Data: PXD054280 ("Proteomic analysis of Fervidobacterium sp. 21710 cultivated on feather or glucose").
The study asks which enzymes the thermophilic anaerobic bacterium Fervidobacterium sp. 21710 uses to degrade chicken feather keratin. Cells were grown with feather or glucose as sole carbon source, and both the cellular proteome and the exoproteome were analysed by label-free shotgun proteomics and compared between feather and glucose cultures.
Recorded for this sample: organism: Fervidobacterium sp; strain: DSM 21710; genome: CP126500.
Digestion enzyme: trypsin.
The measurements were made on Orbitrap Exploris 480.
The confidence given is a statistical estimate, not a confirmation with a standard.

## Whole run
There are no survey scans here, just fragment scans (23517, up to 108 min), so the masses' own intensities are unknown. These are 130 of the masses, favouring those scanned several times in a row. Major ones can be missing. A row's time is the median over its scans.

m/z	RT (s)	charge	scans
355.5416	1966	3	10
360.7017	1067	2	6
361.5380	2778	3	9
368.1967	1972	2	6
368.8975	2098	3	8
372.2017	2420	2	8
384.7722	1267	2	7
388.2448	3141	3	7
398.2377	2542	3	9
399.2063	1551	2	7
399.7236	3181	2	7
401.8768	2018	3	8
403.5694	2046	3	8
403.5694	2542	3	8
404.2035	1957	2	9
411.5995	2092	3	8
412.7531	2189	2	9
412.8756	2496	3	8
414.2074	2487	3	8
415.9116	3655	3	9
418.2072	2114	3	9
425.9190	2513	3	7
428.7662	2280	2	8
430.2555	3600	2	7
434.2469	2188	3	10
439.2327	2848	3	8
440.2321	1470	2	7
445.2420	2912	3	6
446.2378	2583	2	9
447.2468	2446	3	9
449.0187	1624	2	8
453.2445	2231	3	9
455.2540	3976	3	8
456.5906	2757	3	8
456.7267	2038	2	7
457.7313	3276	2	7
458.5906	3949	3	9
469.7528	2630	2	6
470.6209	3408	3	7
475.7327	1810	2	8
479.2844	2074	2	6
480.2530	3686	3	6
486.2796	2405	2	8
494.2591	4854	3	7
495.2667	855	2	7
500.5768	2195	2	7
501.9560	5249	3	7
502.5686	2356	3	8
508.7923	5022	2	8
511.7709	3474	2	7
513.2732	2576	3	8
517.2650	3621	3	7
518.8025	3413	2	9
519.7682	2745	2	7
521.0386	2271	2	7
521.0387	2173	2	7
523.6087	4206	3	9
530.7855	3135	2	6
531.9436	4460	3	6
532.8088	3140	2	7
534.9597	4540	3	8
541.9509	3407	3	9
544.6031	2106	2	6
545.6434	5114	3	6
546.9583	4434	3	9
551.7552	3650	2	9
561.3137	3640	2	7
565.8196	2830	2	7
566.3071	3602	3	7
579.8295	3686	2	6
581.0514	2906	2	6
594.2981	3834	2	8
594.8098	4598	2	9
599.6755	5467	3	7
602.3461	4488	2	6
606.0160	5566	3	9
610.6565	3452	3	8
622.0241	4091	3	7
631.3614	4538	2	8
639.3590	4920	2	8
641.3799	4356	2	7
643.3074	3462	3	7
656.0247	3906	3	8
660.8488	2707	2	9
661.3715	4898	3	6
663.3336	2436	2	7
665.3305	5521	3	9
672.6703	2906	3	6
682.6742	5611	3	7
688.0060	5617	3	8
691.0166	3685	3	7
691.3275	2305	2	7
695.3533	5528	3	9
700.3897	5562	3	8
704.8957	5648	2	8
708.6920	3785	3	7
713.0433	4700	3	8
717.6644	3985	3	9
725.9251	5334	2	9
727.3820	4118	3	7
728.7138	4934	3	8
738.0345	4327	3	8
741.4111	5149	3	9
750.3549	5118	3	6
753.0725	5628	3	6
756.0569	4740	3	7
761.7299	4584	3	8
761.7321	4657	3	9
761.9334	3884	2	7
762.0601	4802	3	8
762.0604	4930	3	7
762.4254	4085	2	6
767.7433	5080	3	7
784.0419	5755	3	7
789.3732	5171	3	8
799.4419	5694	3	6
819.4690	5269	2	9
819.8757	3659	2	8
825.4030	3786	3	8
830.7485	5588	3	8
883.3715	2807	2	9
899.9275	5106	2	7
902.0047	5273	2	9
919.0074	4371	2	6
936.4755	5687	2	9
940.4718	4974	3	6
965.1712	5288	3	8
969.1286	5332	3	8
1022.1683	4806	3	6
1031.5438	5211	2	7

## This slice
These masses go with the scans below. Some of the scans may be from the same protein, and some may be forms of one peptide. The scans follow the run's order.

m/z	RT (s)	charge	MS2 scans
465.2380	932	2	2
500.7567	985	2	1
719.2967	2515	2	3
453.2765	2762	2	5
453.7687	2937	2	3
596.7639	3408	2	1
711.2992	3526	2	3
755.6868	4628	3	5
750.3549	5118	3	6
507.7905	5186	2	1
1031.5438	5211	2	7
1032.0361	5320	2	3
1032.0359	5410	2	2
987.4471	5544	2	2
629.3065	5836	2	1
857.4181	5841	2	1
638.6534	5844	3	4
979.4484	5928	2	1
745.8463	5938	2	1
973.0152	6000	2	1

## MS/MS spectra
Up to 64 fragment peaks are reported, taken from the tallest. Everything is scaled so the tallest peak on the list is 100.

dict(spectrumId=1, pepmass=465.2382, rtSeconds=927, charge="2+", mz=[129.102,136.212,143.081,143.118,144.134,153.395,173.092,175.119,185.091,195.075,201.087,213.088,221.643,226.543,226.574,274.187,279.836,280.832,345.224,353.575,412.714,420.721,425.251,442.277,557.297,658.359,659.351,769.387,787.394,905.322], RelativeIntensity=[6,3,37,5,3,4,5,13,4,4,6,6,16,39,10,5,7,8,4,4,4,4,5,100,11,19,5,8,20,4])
Best match: AAETDPAVR
Confidence: very high
From: Peptide ABC transporter substrate-binding protein (JM64_03080, A0A172T294, Fervidobacterium pennivorans)
Peaks accounted for: 175.12 y1; 274.19 y2; 345.22 y3; 442.28 y4; 221.64 y4++; 787.39 y7; 143.08 b2; 425.25 y4-NH3; 769.39 y7-H2O; 173.09 AE-CO internal; 185.09 DP-CO internal; 201.09 AE internal; 213.09 DP internal

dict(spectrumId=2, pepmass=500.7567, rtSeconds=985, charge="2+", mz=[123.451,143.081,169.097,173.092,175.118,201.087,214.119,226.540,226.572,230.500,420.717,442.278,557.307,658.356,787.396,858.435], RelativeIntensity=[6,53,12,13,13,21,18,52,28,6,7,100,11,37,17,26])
Compared with scan 1, the neutral mass is about 71.04 Da heavier. Shared peaks include that scan's b2, y1, y4 and y7.
Best match: AAAETDPAVR
Confidence: very high
From: Peptide ABC transporter substrate-binding protein (JM64_03080, A0A172T294, Fervidobacterium pennivorans)
Peaks accounted for: 175.12 y1; 442.28 y4; 557.31 y5; 658.36 y6; 787.40 y7; 858.44 y8; 143.08 b2; 214.12 b3; 420.72 y8-H2O++; 169.10 PA internal; 173.09 AE-CO internal; 201.09 AE internal

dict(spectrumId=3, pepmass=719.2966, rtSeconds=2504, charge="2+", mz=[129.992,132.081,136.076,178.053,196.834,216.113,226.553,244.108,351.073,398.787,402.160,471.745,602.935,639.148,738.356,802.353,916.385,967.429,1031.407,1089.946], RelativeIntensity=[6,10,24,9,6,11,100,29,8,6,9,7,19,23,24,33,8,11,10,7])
Best match: GWYDNPM(ox)RPGND
Confidence: high
From: Peptide ABC transporter substrate-binding protein (JM64_03080, A0A172T294, Fervidobacterium pennivorans)
Peaks accounted for: 402.16 y4; 802.35 y7; 916.39 y8; 1031.41 y9; 244.11 b2; 216.11 a2; 136.08 immonium Y

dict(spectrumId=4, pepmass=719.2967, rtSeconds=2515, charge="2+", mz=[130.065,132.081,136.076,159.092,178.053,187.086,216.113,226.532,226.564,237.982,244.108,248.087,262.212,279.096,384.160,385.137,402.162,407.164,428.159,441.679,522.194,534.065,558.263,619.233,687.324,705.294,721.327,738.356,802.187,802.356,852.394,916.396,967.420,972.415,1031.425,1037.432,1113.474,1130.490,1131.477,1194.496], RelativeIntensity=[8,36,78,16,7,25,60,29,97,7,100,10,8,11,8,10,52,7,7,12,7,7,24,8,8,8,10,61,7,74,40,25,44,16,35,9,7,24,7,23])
Same precursor as scan 3 and at about the same time. Shared peaks include scan 3's b2, y4, y7, y8 and y9.
Best match: GWYDNPM(ox)RPGND
Confidence: very high
From: Peptide ABC transporter substrate-binding protein (JM64_03080, A0A172T294, Fervidobacterium pennivorans)
Peaks accounted for: 248.09 y2; 402.16 y4; 558.26 y5; 705.29 y6; 802.36 y7; 916.40 y8; 1031.43 y9; 1194.50 y10; 244.11 b2; 407.16 b3; 522.19 b4; 385.14 y4-NH3; 738.36 y7-CH4SO; 852.39 y8-CH4SO; 967.42 y9-CH4SO; 1130.49 y10-CH4SO; 216.11 a2; 279.10 YD internal; 136.08 immonium Y; 159.09 immonium W

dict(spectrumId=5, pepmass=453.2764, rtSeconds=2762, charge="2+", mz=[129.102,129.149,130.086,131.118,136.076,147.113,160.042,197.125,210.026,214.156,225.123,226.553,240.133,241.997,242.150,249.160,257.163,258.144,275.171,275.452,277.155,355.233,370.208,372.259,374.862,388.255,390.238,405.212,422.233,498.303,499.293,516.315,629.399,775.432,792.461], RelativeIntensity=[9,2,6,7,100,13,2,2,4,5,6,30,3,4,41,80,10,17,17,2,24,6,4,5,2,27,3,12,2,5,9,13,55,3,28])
Best match: LYLQIQK
Confidence: very high
From: Peptide ABC transporter substrate-binding protein (JM64_03080, A0A172T294, Fervidobacterium pennivorans)
Peaks accounted for: 147.11 y1; 275.17 y2; 388.26 y3; 516.32 y4; 629.40 y5; 792.46 y6; 277.16 b2; 390.24 b3; 129.10 y1-H2O; 130.09 y1-NH3; 257.16 y2-H2O; 258.14 y2-NH3; 498.30 y4-H2O; 499.29 y4-NH3; 775.43 y6-NH3; 249.16 a2; 214.16 LQ-CO internal; 242.15 LQ internal; 355.23 LQI internal; 370.21 QIQ internal; 405.21 YLQ internal; 136.08 immonium Y

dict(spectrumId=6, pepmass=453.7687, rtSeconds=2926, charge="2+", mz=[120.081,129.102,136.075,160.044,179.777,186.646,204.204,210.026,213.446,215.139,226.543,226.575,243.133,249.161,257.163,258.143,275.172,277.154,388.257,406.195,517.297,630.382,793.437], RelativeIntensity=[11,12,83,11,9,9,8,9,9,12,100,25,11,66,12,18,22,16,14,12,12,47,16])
Compared with scan 5, the neutral mass is about 0.98 Da heavier. Shared peaks include that scan's b2, y2 and y3. Moved by the same mass: that scan's y4 to 517.30, y5 to 630.38, y6 to 793.44.
Best match: LYLQ(deam)IQK
Confidence: very high
From: Peptide ABC transporter substrate-binding protein (JM64_03080, A0A172T294, Fervidobacterium pennivorans)
Peaks accounted for: 275.17 y2; 388.26 y3; 517.30 y4; 630.38 y5; 793.44 y6; 277.15 b2; 129.10 y1-H2O; 257.16 y2-H2O; 258.14 y2-NH3; 249.16 a2; 215.14 LQ(deam)-CO internal; 243.13 LQ(deam) internal; 406.20 YLQ(deam) internal; 136.08 immonium Y

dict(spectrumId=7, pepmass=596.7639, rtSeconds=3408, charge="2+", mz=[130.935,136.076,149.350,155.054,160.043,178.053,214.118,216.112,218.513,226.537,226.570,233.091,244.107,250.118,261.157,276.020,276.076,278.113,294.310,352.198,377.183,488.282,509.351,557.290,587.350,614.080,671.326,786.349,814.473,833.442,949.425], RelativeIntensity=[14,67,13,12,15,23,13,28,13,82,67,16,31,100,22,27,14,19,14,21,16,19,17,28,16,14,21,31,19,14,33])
Against scan 3, this peptide measures about 245.07 Da lighter. The peaks in common include that scan's b2. Moved by the same mass: that scan's y7 to 557.29 (y5 here), y8 to 671.33 (y6 here), y9 to 786.35 (y7 here).
Best match: GWYDNPMRPG
Confidence: high
From: Peptide ABC transporter substrate-binding protein (JM64_03080, A0A172T294, Fervidobacterium pennivorans)
Peaks accounted for: 557.29 y5; 671.33 y6; 786.35 y7; 949.43 y8; 244.11 b2; 216.11 a2; 136.08 immonium Y

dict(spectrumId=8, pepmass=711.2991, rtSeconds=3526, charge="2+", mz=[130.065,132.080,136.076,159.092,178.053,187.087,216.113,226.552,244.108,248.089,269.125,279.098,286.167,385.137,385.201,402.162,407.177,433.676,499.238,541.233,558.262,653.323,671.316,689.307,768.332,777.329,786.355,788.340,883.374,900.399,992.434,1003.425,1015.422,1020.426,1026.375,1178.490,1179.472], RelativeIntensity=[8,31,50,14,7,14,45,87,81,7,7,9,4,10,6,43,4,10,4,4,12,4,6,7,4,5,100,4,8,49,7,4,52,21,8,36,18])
Compared with scan 3, the neutral mass is about 16.00 Da lighter. The peaks in common include that scan's b2 and y4. Shifted by that mass: scan 3's y7 to 786.36, y8 to 900.40, y9 to 1015.42.
Best match: GWYDNPMRPGND
Confidence: very high
From: Peptide ABC transporter substrate-binding protein (JM64_03080, A0A172T294, Fervidobacterium pennivorans)
Peaks accounted for: 248.09 y2; 402.16 y4; 558.26 y5; 689.31 y6; 786.36 y7; 900.40 y8; 1015.42 y9; 1178.49 y10; 244.11 b2; 1020.43 b8; 385.14 y4-NH3; 541.23 y5-NH3; 883.37 y8-NH3; 216.11 a2; 992.43 a8; 269.13 PGN internal; 279.10 YD internal; 385.20 PMR internal; 136.08 immonium Y; 159.09 immonium W

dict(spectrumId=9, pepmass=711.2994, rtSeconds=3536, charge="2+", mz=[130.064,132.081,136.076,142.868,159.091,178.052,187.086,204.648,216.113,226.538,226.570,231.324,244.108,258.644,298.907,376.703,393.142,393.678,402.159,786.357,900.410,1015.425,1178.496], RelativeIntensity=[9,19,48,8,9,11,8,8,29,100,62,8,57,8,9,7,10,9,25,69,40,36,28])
The same precursor as scan 8 and at about the same time. The peaks in common include scan 8's b2, y4, y7, y8, y9 and y10.
Best match: GWYDNPMRPGND
Confidence: high
From: Peptide ABC transporter substrate-binding protein (JM64_03080, A0A172T294, Fervidobacterium pennivorans)
Peaks accounted for: 402.16 y4; 786.36 y7; 393.68 y7++; 900.41 y8; 1015.43 y9; 1178.50 y10; 244.11 b2; 216.11 a2; 393.14 YDN internal; 136.08 immonium Y; 159.09 immonium W

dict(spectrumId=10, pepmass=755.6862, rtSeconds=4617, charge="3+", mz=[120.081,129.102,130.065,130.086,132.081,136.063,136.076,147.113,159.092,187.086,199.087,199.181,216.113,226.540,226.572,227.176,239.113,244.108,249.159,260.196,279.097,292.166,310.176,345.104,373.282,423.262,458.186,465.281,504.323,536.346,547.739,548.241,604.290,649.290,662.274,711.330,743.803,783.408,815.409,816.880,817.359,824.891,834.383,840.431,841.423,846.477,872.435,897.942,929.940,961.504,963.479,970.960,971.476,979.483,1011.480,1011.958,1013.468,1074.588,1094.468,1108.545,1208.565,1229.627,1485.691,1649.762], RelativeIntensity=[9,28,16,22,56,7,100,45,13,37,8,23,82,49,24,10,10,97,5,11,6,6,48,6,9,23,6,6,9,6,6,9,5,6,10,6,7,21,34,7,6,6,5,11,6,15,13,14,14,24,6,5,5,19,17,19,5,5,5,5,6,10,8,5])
Best match: GWYDNPM(ox)RPGNDFYILYK
Confidence: very high
From: Peptide ABC transporter substrate-binding protein (JM64_03080, A0A172T294, Fervidobacterium pennivorans)
Peaks accounted for: 147.11 y1; 310.18 y2; 423.26 y3; 536.35 y4; 846.48 y6; 961.50 y7; 1229.63 y10; 815.41 y13++; 872.44 y14++; 929.94 y15++; 1011.48 y16++; 244.11 b2; 129.10 y1-H2O; 130.09 y1-NH3; 292.17 y2-H2O; 783.41 y13-CH4SO++; 840.43 y14-CH4SO++; 897.94 y15-CH4SO++; 979.48 y16-CH4SO++; 216.11 a2; 199.18 IL-CO internal; 227.18 IL internal; 279.10 YD internal; 120.08 immonium F; 136.08 immonium Y; 159.09 immonium W

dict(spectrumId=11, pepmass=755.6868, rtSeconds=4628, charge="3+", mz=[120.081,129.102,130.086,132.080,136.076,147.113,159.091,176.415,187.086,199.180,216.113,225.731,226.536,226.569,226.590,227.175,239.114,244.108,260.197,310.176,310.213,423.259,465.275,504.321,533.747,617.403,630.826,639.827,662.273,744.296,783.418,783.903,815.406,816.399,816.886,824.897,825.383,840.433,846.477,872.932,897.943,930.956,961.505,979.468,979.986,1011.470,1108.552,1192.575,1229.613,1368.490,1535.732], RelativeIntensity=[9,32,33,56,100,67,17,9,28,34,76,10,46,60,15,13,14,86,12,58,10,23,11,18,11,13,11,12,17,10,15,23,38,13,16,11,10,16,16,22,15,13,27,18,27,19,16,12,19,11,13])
The same precursor as scan 10 and at about the same time. Shared peaks include scan 10's y1, y2, y3, y6, y7, y10, y13++ and y16++.
Best match: GWYDNPM(ox)RPGNDFYILYK
Confidence: high
From: Peptide ABC transporter substrate-binding protein (JM64_03080, A0A172T294, Fervidobacterium pennivorans)
Peaks accounted for: 147.11 y1; 310.18 y2; 423.26 y3; 846.48 y6; 961.51 y7; 1229.61 y10; 815.41 y13++; 1011.47 y16++; 244.11 b2; 129.10 y1-H2O; 130.09 y1-NH3; 979.47 y16-CH4SO++; 216.11 a2; 199.18 IL-CO internal; 227.18 IL internal; 120.08 immonium F; 136.08 immonium Y; 159.09 immonium W

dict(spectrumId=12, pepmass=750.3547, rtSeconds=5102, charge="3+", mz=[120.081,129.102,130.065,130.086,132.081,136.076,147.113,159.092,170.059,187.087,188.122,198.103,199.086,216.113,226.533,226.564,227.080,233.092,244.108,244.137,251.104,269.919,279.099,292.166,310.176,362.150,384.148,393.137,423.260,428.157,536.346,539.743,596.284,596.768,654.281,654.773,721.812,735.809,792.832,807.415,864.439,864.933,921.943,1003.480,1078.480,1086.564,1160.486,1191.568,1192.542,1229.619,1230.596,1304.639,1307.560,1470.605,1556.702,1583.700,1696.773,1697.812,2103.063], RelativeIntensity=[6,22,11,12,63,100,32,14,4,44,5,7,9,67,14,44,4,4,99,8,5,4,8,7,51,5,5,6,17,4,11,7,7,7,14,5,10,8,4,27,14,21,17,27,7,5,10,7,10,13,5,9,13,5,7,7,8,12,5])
Compared with scan 10, the neutral mass is about 15.99 Da lighter. Shared peaks include scan 10's b2, y1, y2, y3, y4 and y10. Shifted by that mass, divided by the ion's charge: scan 10's y13++ to 807.42, y14++ to 864.44, y15++ to 921.94, y16++ to 1003.48.
Best match: GWYDNPMRPGNDFYILYK
Confidence: very high
From: Peptide ABC transporter substrate-binding protein (JM64_03080, A0A172T294, Fervidobacterium pennivorans)
Peaks accounted for: 147.11 y1; 310.18 y2; 423.26 y3; 536.35 y4; 1229.62 y10; 807.42 y13++; 864.44 y14++; 921.94 y15++; 1003.48 y16++; 244.11 b2; 129.10 y1-H2O; 130.09 y1-NH3; 292.17 y2-H2O; 216.11 a2; 251.10 YD-CO internal; 279.10 YD internal; 384.15 PGND internal; 393.14 YDN internal; 120.08 immonium F; 136.08 immonium Y; 159.09 immonium W

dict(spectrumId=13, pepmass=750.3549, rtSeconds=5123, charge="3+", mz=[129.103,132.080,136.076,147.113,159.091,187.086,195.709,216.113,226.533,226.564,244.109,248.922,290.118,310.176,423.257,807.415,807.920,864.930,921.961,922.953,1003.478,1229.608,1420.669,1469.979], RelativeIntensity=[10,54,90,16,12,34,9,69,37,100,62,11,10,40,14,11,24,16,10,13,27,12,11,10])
The same precursor as scan 12 and at about the same time. Shared peaks include that scan's b2, y1, y2, y3, y10, y13++, y15++ and y16++.
Best match: GWYDNPMRPGNDFYILYK
Confidence: high
From: Peptide ABC transporter substrate-binding protein (JM64_03080, A0A172T294, Fervidobacterium pennivorans)
Peaks accounted for: 147.11 y1; 310.18 y2; 423.26 y3; 1229.61 y10; 807.42 y13++; 921.96 y15++; 1003.48 y16++; 244.11 b2; 129.10 y1-H2O; 216.11 a2; 136.08 immonium Y; 159.09 immonium W

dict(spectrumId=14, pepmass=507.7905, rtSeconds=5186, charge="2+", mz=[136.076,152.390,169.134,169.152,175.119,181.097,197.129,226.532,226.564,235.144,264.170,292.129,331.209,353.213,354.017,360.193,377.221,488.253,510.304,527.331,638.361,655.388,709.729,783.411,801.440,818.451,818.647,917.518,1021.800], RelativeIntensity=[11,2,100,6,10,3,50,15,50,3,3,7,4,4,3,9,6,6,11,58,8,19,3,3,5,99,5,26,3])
Best match: PVYQPVGVR
Confidence: very high
From: Peptide ABC transporter substrate-binding protein (JM64_03080, A0A172T294, Fervidobacterium pennivorans)
Peaks accounted for: 175.12 y1; 331.21 y3; 527.33 y5; 264.17 y5++; 655.39 y6; 818.45 y7; 917.52 y8; 197.13 b2; 360.19 b3; 488.25 b4; 510.30 y5-NH3; 638.36 y6-NH3; 169.13 a2; 292.13 YQ internal; 136.08 immonium Y

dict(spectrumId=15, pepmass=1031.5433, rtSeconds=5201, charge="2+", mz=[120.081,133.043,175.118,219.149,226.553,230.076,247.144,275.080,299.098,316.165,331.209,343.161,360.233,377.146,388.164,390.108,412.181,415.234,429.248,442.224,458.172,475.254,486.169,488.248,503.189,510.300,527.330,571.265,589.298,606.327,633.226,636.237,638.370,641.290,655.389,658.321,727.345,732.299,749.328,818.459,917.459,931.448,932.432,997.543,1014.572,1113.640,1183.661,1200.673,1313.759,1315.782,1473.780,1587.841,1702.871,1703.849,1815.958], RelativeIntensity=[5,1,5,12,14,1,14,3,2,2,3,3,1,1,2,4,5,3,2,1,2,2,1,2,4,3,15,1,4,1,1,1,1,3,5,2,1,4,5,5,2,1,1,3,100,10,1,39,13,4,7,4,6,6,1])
Relative to scan 14, this peptide measures about 1047.51 Da heavier. Recurring here: scan 14's y1, y3, y5, y6 and y7.
Best match: FVIDNC(cam)ISVPVYQPVGVR
Confidence: very high
From: Peptide ABC transporter substrate-binding protein (JM64_03080, A0A172T294, Fervidobacterium pennivorans)
Peaks accounted for: 175.12 y1; 331.21 y3; 527.33 y5; 655.39 y6; 818.46 y7; 1014.57 y9; 1113.64 y10; 1200.67 y11; 1313.76 y12; 1473.78 y13; 1587.84 y14; 1702.87 y15; 247.14 b2; 475.25 b4; 589.30 b5; 749.33 b6; 510.30 y5-NH3; 997.54 y9-NH3; 732.30 b6-NH3; 219.15 a2; 230.08 DN internal; 275.08 NC(cam) internal; 343.16 IDN internal; 388.16 NC(cam)I internal; 390.11 DNC(cam) internal; 488.25 PVYQ internal; 503.19 IDNC(cam) internal; 120.08 immonium F; 133.04 immonium C(cam)

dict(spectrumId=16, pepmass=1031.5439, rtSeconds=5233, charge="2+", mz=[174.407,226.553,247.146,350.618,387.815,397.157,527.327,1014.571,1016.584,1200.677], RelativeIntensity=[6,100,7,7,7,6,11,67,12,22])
Same precursor as scan 15. The peaks in common include scan 15's b2, y5, y9 and y11.
Best match: FVIDNC(cam)ISVPVYQPVGVR
Confidence: low
From: Peptide ABC transporter substrate-binding protein (JM64_03080, A0A172T294, Fervidobacterium pennivorans), if the peptide is right
Peaks accounted for: 527.33 y5; 1014.57 y9; 1200.68 y11; 247.15 b2

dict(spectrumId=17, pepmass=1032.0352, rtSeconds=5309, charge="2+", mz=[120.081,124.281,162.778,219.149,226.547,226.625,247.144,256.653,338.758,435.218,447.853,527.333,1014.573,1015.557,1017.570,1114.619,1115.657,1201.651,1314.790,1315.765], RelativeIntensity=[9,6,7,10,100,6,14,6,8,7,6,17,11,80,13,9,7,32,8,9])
Relative to scan 15, this peptide measures about 0.98 Da heavier. Recurring here: that scan's b2 and y5. Moved by the same mass: scan 15's y9 to 1015.56, y10 to 1114.62, y11 to 1201.65.
Best match: FVIDNC(cam)ISVPVYQ(deam)PVGVR
Confidence: high
From: Peptide ABC transporter substrate-binding protein (JM64_03080, A0A172T294, Fervidobacterium pennivorans)
Peaks accounted for: 527.33 y5; 1015.56 y9; 1114.62 y10; 1201.65 y11; 247.14 b2; 219.15 a2; 120.08 immonium F

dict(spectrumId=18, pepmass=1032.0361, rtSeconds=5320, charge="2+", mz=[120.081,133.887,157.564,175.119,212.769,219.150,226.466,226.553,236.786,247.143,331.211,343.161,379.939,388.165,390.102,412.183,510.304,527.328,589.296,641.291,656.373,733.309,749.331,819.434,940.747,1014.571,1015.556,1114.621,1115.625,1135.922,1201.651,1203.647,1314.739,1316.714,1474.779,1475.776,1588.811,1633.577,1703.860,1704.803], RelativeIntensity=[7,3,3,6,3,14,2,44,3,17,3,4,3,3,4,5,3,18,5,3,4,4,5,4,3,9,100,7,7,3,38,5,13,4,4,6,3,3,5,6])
The same precursor as scan 17 and at about the same time. Shared peaks include that scan's b2, y5, y9, y10 and y11.
Best match: FVIDNC(cam)ISVPVYQ(deam)PVGVR
Confidence: very high
From: Peptide ABC transporter substrate-binding protein (JM64_03080, A0A172T294, Fervidobacterium pennivorans)
Peaks accounted for: 175.12 y1; 331.21 y3; 527.33 y5; 656.37 y6; 819.43 y7; 1015.56 y9; 1114.62 y10; 1201.65 y11; 1314.74 y12; 1474.78 y13; 1588.81 y14; 247.14 b2; 589.30 b5; 749.33 b6; 510.30 y5-NH3; 219.15 a2; 343.16 IDN internal; 388.17 NC(cam)I internal; 120.08 immonium F; 1115.63 y10 isotope; 1475.78 y13 isotope

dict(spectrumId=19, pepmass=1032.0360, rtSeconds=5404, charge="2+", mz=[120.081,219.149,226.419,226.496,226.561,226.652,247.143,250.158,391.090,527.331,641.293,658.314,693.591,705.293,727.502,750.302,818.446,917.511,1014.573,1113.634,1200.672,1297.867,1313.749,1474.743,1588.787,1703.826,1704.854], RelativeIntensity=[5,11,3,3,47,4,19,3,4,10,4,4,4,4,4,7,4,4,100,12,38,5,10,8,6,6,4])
Same precursor as scan 18. A modification may sit on another residue here, which would move the fragments between the two sites. The peaks in common include scan 18's b2, y5 and y14.
Best match: FVIDN(deam)C(cam)ISVPVYQPVGVR
Confidence: very high
From: Peptide ABC transporter substrate-binding protein (JM64_03080, A0A172T294, Fervidobacterium pennivorans)
Peaks accounted for: 527.33 y5; 818.45 y7; 917.51 y8; 1014.57 y9; 1113.63 y10; 1200.67 y11; 1313.75 y12; 1588.79 y14; 1703.83 y15; 247.14 b2; 750.30 b6; 219.15 a2; 391.09 DN(deam)C(cam) internal; 120.08 immonium F

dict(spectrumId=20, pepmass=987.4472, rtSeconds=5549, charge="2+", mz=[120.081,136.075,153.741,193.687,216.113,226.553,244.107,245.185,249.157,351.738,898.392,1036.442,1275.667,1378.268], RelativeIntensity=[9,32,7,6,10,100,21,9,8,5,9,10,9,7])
Best match: GWYDNPM(ox)RPGNDFYIL
Confidence: low
From: Peptide ABC transporter substrate-binding protein (JM64_03080, A0A172T294, Fervidobacterium pennivorans), if the peptide is right
Peaks accounted for: 245.19 y2; 244.11 b2; 1036.44 b8; 216.11 a2; 120.08 immonium F; 136.08 immonium Y

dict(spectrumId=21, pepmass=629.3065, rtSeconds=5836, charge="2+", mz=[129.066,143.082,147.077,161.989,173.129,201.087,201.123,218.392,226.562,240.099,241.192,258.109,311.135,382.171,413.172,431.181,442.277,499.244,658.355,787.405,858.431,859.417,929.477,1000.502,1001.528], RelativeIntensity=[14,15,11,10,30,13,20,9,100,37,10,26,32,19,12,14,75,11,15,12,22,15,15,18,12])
Relative to scan 2, the neutral mass is about 257.10 Da heavier. Shared peaks include scan 2's y4, y6, y7 and y8.
Best match: EQAAAETDPAVR
Confidence: very high
From: Peptide ABC transporter substrate-binding protein (JM64_03080, A0A172T294, Fervidobacterium pennivorans)
Peaks accounted for: 442.28 y4; 658.36 y6; 787.41 y7; 858.43 y8; 929.48 y9; 1000.50 y10; 258.11 b2; 240.10 b2-H2O; 311.14 b3-H2O; 382.17 b4-H2O; 143.08 AA internal; 201.09 AE internal

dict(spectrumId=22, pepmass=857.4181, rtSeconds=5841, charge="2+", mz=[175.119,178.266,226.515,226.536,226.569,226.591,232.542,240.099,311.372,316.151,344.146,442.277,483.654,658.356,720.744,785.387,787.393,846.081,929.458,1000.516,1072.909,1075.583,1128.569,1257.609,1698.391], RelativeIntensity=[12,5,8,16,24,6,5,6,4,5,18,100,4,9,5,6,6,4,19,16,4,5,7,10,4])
Compared with scan 21, this peptide measures about 456.22 Da heavier. The peaks in common include scan 21's y4, y6, y7, y9 and y10.
Best match: DDLIEQAAAETDPAVR
Confidence: very high
From: Peptide ABC transporter substrate-binding protein (JM64_03080, A0A172T294, Fervidobacterium pennivorans)
Peaks accounted for: 175.12 y1; 442.28 y4; 658.36 y6; 787.39 y7; 929.46 y9; 1000.52 y10; 1128.57 y11; 1257.61 y12; 344.15 b3; 316.15 a3

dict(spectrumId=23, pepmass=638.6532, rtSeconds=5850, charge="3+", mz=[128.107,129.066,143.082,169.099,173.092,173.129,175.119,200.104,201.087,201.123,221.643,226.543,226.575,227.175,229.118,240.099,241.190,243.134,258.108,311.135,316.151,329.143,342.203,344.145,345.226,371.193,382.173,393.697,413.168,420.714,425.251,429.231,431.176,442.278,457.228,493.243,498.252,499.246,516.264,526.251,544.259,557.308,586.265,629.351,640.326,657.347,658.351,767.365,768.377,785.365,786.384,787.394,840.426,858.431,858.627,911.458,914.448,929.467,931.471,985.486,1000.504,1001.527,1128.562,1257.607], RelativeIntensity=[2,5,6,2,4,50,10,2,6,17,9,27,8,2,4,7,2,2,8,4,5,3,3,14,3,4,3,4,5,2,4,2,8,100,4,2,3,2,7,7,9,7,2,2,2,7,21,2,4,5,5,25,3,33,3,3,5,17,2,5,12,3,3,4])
Compared with scan 22, the neutral mass is about 200.12 Da heavier. Recurring here: scan 22's y1, y4, y6, y7, y9, y10, y11 and y12. Shifted by that mass: scan 22's b3 to 544.26 (b5 here).
Best match: SLDDLIEQAAAETDPAVR
Confidence: very high
From: Peptide ABC transporter substrate-binding protein (JM64_03080, A0A172T294, Fervidobacterium pennivorans)
Peaks accounted for: 175.12 y1; 345.23 y3; 442.28 y4; 221.64 y4++; 557.31 y5; 658.35 y6; 787.39 y7; 858.43 y8; 929.47 y9; 1000.50 y10; 1128.56 y11; 1257.61 y12; 201.12 b2; 316.15 b3; 431.18 b4; 544.26 b5; 657.35 b6; 786.38 b7; 914.45 b8; 985.49 b9; 425.25 y4-NH3; 840.43 y8-H2O; 420.71 y8-H2O++; 911.46 y9-H2O; 413.17 b4-H2O; 526.25 b5-H2O; 768.38 b7-H2O; 173.13 a2; 516.26 a5; 629.35 a6; 143.08 AA internal; 169.10 PA internal; 173.09 AE-CO internal; 200.10 QA internal; 201.09 AE internal; 227.18 LI internal; 229.12 LD internal; 240.10 EQ-H2O internal; 243.13 IE internal; 258.11 EQ internal; 311.14 EQA-H2O internal; 329.14 EQA internal; 342.20 DLI internal; 344.15 LDD internal; 371.19 IEQ internal; 457.23 LDDL internal

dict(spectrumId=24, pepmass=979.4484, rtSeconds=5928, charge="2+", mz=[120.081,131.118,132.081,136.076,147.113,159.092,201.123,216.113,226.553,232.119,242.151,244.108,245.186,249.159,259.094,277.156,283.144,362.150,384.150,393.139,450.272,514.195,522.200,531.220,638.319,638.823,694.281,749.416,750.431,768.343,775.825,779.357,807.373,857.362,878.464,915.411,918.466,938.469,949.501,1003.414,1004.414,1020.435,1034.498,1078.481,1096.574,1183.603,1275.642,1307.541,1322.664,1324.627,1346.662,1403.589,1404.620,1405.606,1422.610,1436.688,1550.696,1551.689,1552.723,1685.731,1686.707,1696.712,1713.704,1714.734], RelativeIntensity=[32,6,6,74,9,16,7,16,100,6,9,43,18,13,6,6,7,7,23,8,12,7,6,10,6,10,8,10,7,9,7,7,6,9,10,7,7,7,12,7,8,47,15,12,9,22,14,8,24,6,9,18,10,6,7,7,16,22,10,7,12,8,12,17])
Against scan 12, this peptide measures about 291.16 Da lighter. Recurring here: scan 12's b2. Shifted by that mass: scan 12's y4 to 245.19 (y2 here), y10 to 938.47 (y8 here).
Best match: GWYDNPMRPGNDFYIL
Confidence: high
From: Peptide ABC transporter substrate-binding protein (JM64_03080, A0A172T294, Fervidobacterium pennivorans)
Peaks accounted for: 245.19 y2; 938.47 y8; 1322.66 y11; 1436.69 y12; 244.11 b2; 522.20 b4; 1020.44 b8; 1403.59 b12; 775.83 b13++; 1713.70 b14; 857.36 b14++; 1003.41 b8-NH3; 1696.71 b14-NH3; 216.11 a2; 384.15 PGND internal; 393.14 YDN internal; 531.22 PGNDF internal; 694.28 PGNDFY internal; 120.08 immonium F; 136.08 immonium Y; 159.09 immonium W; 1004.41 b8-NH3 isotope

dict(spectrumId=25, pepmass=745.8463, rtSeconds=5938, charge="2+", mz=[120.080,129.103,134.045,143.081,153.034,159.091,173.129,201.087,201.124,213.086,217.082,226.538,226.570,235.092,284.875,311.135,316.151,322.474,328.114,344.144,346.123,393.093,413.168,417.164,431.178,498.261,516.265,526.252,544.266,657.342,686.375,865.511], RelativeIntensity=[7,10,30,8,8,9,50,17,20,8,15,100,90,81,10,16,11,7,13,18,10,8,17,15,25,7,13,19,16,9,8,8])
Relative to scan 23, the neutral mass is about 423.26 Da lighter. The peaks in common include scan 23's b2, b3, b4, b5 and b6. Shifted by that mass: scan 23's y5 to 134.05 (y1 here), y6 to 235.09 (y2 here).
Best match: SLDDLIEQAAAETD
Confidence: very high
From: Peptide ABC transporter substrate-binding protein (JM64_03080, A0A172T294, Fervidobacterium pennivorans)
Peaks accounted for: 134.05 y1; 235.09 y2; 201.12 b2; 316.15 b3; 431.18 b4; 544.27 b5; 657.34 b6; 217.08 y2-H2O; 346.12 y3-H2O; 417.16 y4-H2O; 413.17 b4-H2O; 526.25 b5-H2O; 173.13 a2; 516.27 a5; 143.08 AA internal; 201.09 AE internal; 344.14 LDD internal

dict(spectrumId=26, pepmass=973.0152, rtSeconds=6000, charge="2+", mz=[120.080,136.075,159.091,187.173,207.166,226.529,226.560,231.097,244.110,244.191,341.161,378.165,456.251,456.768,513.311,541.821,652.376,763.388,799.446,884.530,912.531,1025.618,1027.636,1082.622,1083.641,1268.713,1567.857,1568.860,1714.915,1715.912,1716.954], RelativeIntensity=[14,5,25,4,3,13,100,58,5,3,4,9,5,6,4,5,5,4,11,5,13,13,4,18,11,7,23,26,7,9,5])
Best match: RGELPVFILGWLADFPD
Confidence: very high
From: Peptide ABC transporter substrate-binding protein (JM64_03080, A0A172T294, Fervidobacterium pennivorans)
Peaks accounted for: 231.10 y2; 378.17 y3; 456.25 b4; 652.38 b6; 799.45 b7; 912.53 b8; 456.77 b8++; 1025.62 b9; 513.31 b9++; 1082.62 b10; 541.82 b10++; 1268.71 b11; 1567.86 b14; 1714.92 b15; 884.53 a8; 120.08 immonium F; 159.09 immonium W; 1568.86 b14 isotope; 1715.91 b15 isotope

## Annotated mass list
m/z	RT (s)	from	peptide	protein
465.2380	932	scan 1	AAETDPAVR	Peptide ABC transporter substrate-binding protein (A0A172T294)
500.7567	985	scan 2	AAAETDPAVR	Peptide ABC transporter substrate-binding protein (A0A172T294)
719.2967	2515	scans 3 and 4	GWYDNPM(ox)RPGND	Peptide ABC transporter substrate-binding protein (A0A172T294)
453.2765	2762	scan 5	LYLQIQK	Peptide ABC transporter substrate-binding protein (A0A172T294)
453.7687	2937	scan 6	LYLQ(deam)IQK	Peptide ABC transporter substrate-binding protein (A0A172T294)
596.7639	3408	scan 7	GWYDNPMRPG	Peptide ABC transporter substrate-binding protein (A0A172T294)
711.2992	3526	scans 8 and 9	GWYDNPMRPGND	Peptide ABC transporter substrate-binding protein (A0A172T294)
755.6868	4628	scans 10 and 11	GWYDNPM(ox)RPGNDFYILYK	Peptide ABC transporter substrate-binding protein (A0A172T294)
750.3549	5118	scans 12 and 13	GWYDNPMRPGNDFYILYK	Peptide ABC transporter substrate-binding protein (A0A172T294)
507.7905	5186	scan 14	PVYQPVGVR	Peptide ABC transporter substrate-binding protein (A0A172T294)
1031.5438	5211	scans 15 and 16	FVIDNC(cam)ISVPVYQPVGVR	Peptide ABC transporter substrate-binding protein (A0A172T294)
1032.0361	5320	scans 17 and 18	FVIDNC(cam)ISVPVYQ(deam)PVGVR	Peptide ABC transporter substrate-binding protein (A0A172T294)
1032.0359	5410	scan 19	FVIDN(deam)C(cam)ISVPVYQPVGVR	Peptide ABC transporter substrate-binding protein (A0A172T294)
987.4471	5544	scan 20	GWYDNPM(ox)RPGNDFYIL (uncertain)	Peptide ABC transporter substrate-binding protein (A0A172T294), if the peptide is right
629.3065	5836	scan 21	EQAAAETDPAVR	Peptide ABC transporter substrate-binding protein (A0A172T294)
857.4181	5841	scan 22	DDLIEQAAAETDPAVR	Peptide ABC transporter substrate-binding protein (A0A172T294)
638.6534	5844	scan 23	SLDDLIEQAAAETDPAVR	Peptide ABC transporter substrate-binding protein (A0A172T294)
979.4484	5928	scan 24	GWYDNPMRPGNDFYIL	Peptide ABC transporter substrate-binding protein (A0A172T294)
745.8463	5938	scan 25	SLDDLIEQAAAETD	Peptide ABC transporter substrate-binding protein (A0A172T294)
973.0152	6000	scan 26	RGELPVFILGWLADFPD	Peptide ABC transporter substrate-binding protein (A0A172T294)

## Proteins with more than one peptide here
- Scans 1, 2, 3, 4, 5, 6, 7, 8, 9, 10, 11, 12, 13, 14, 15, 17, 18, 19, 21, 22, 23, 24, 25 and 26: 14 peptides of Peptide ABC transporter substrate-binding protein (JM64_03080, A0A172T294, Fervidobacterium pennivorans). These scans cover residues 490-506, 544-561, 564-588 and 596-613 of its 615 residues. Scans 16 and 20 may belong here too.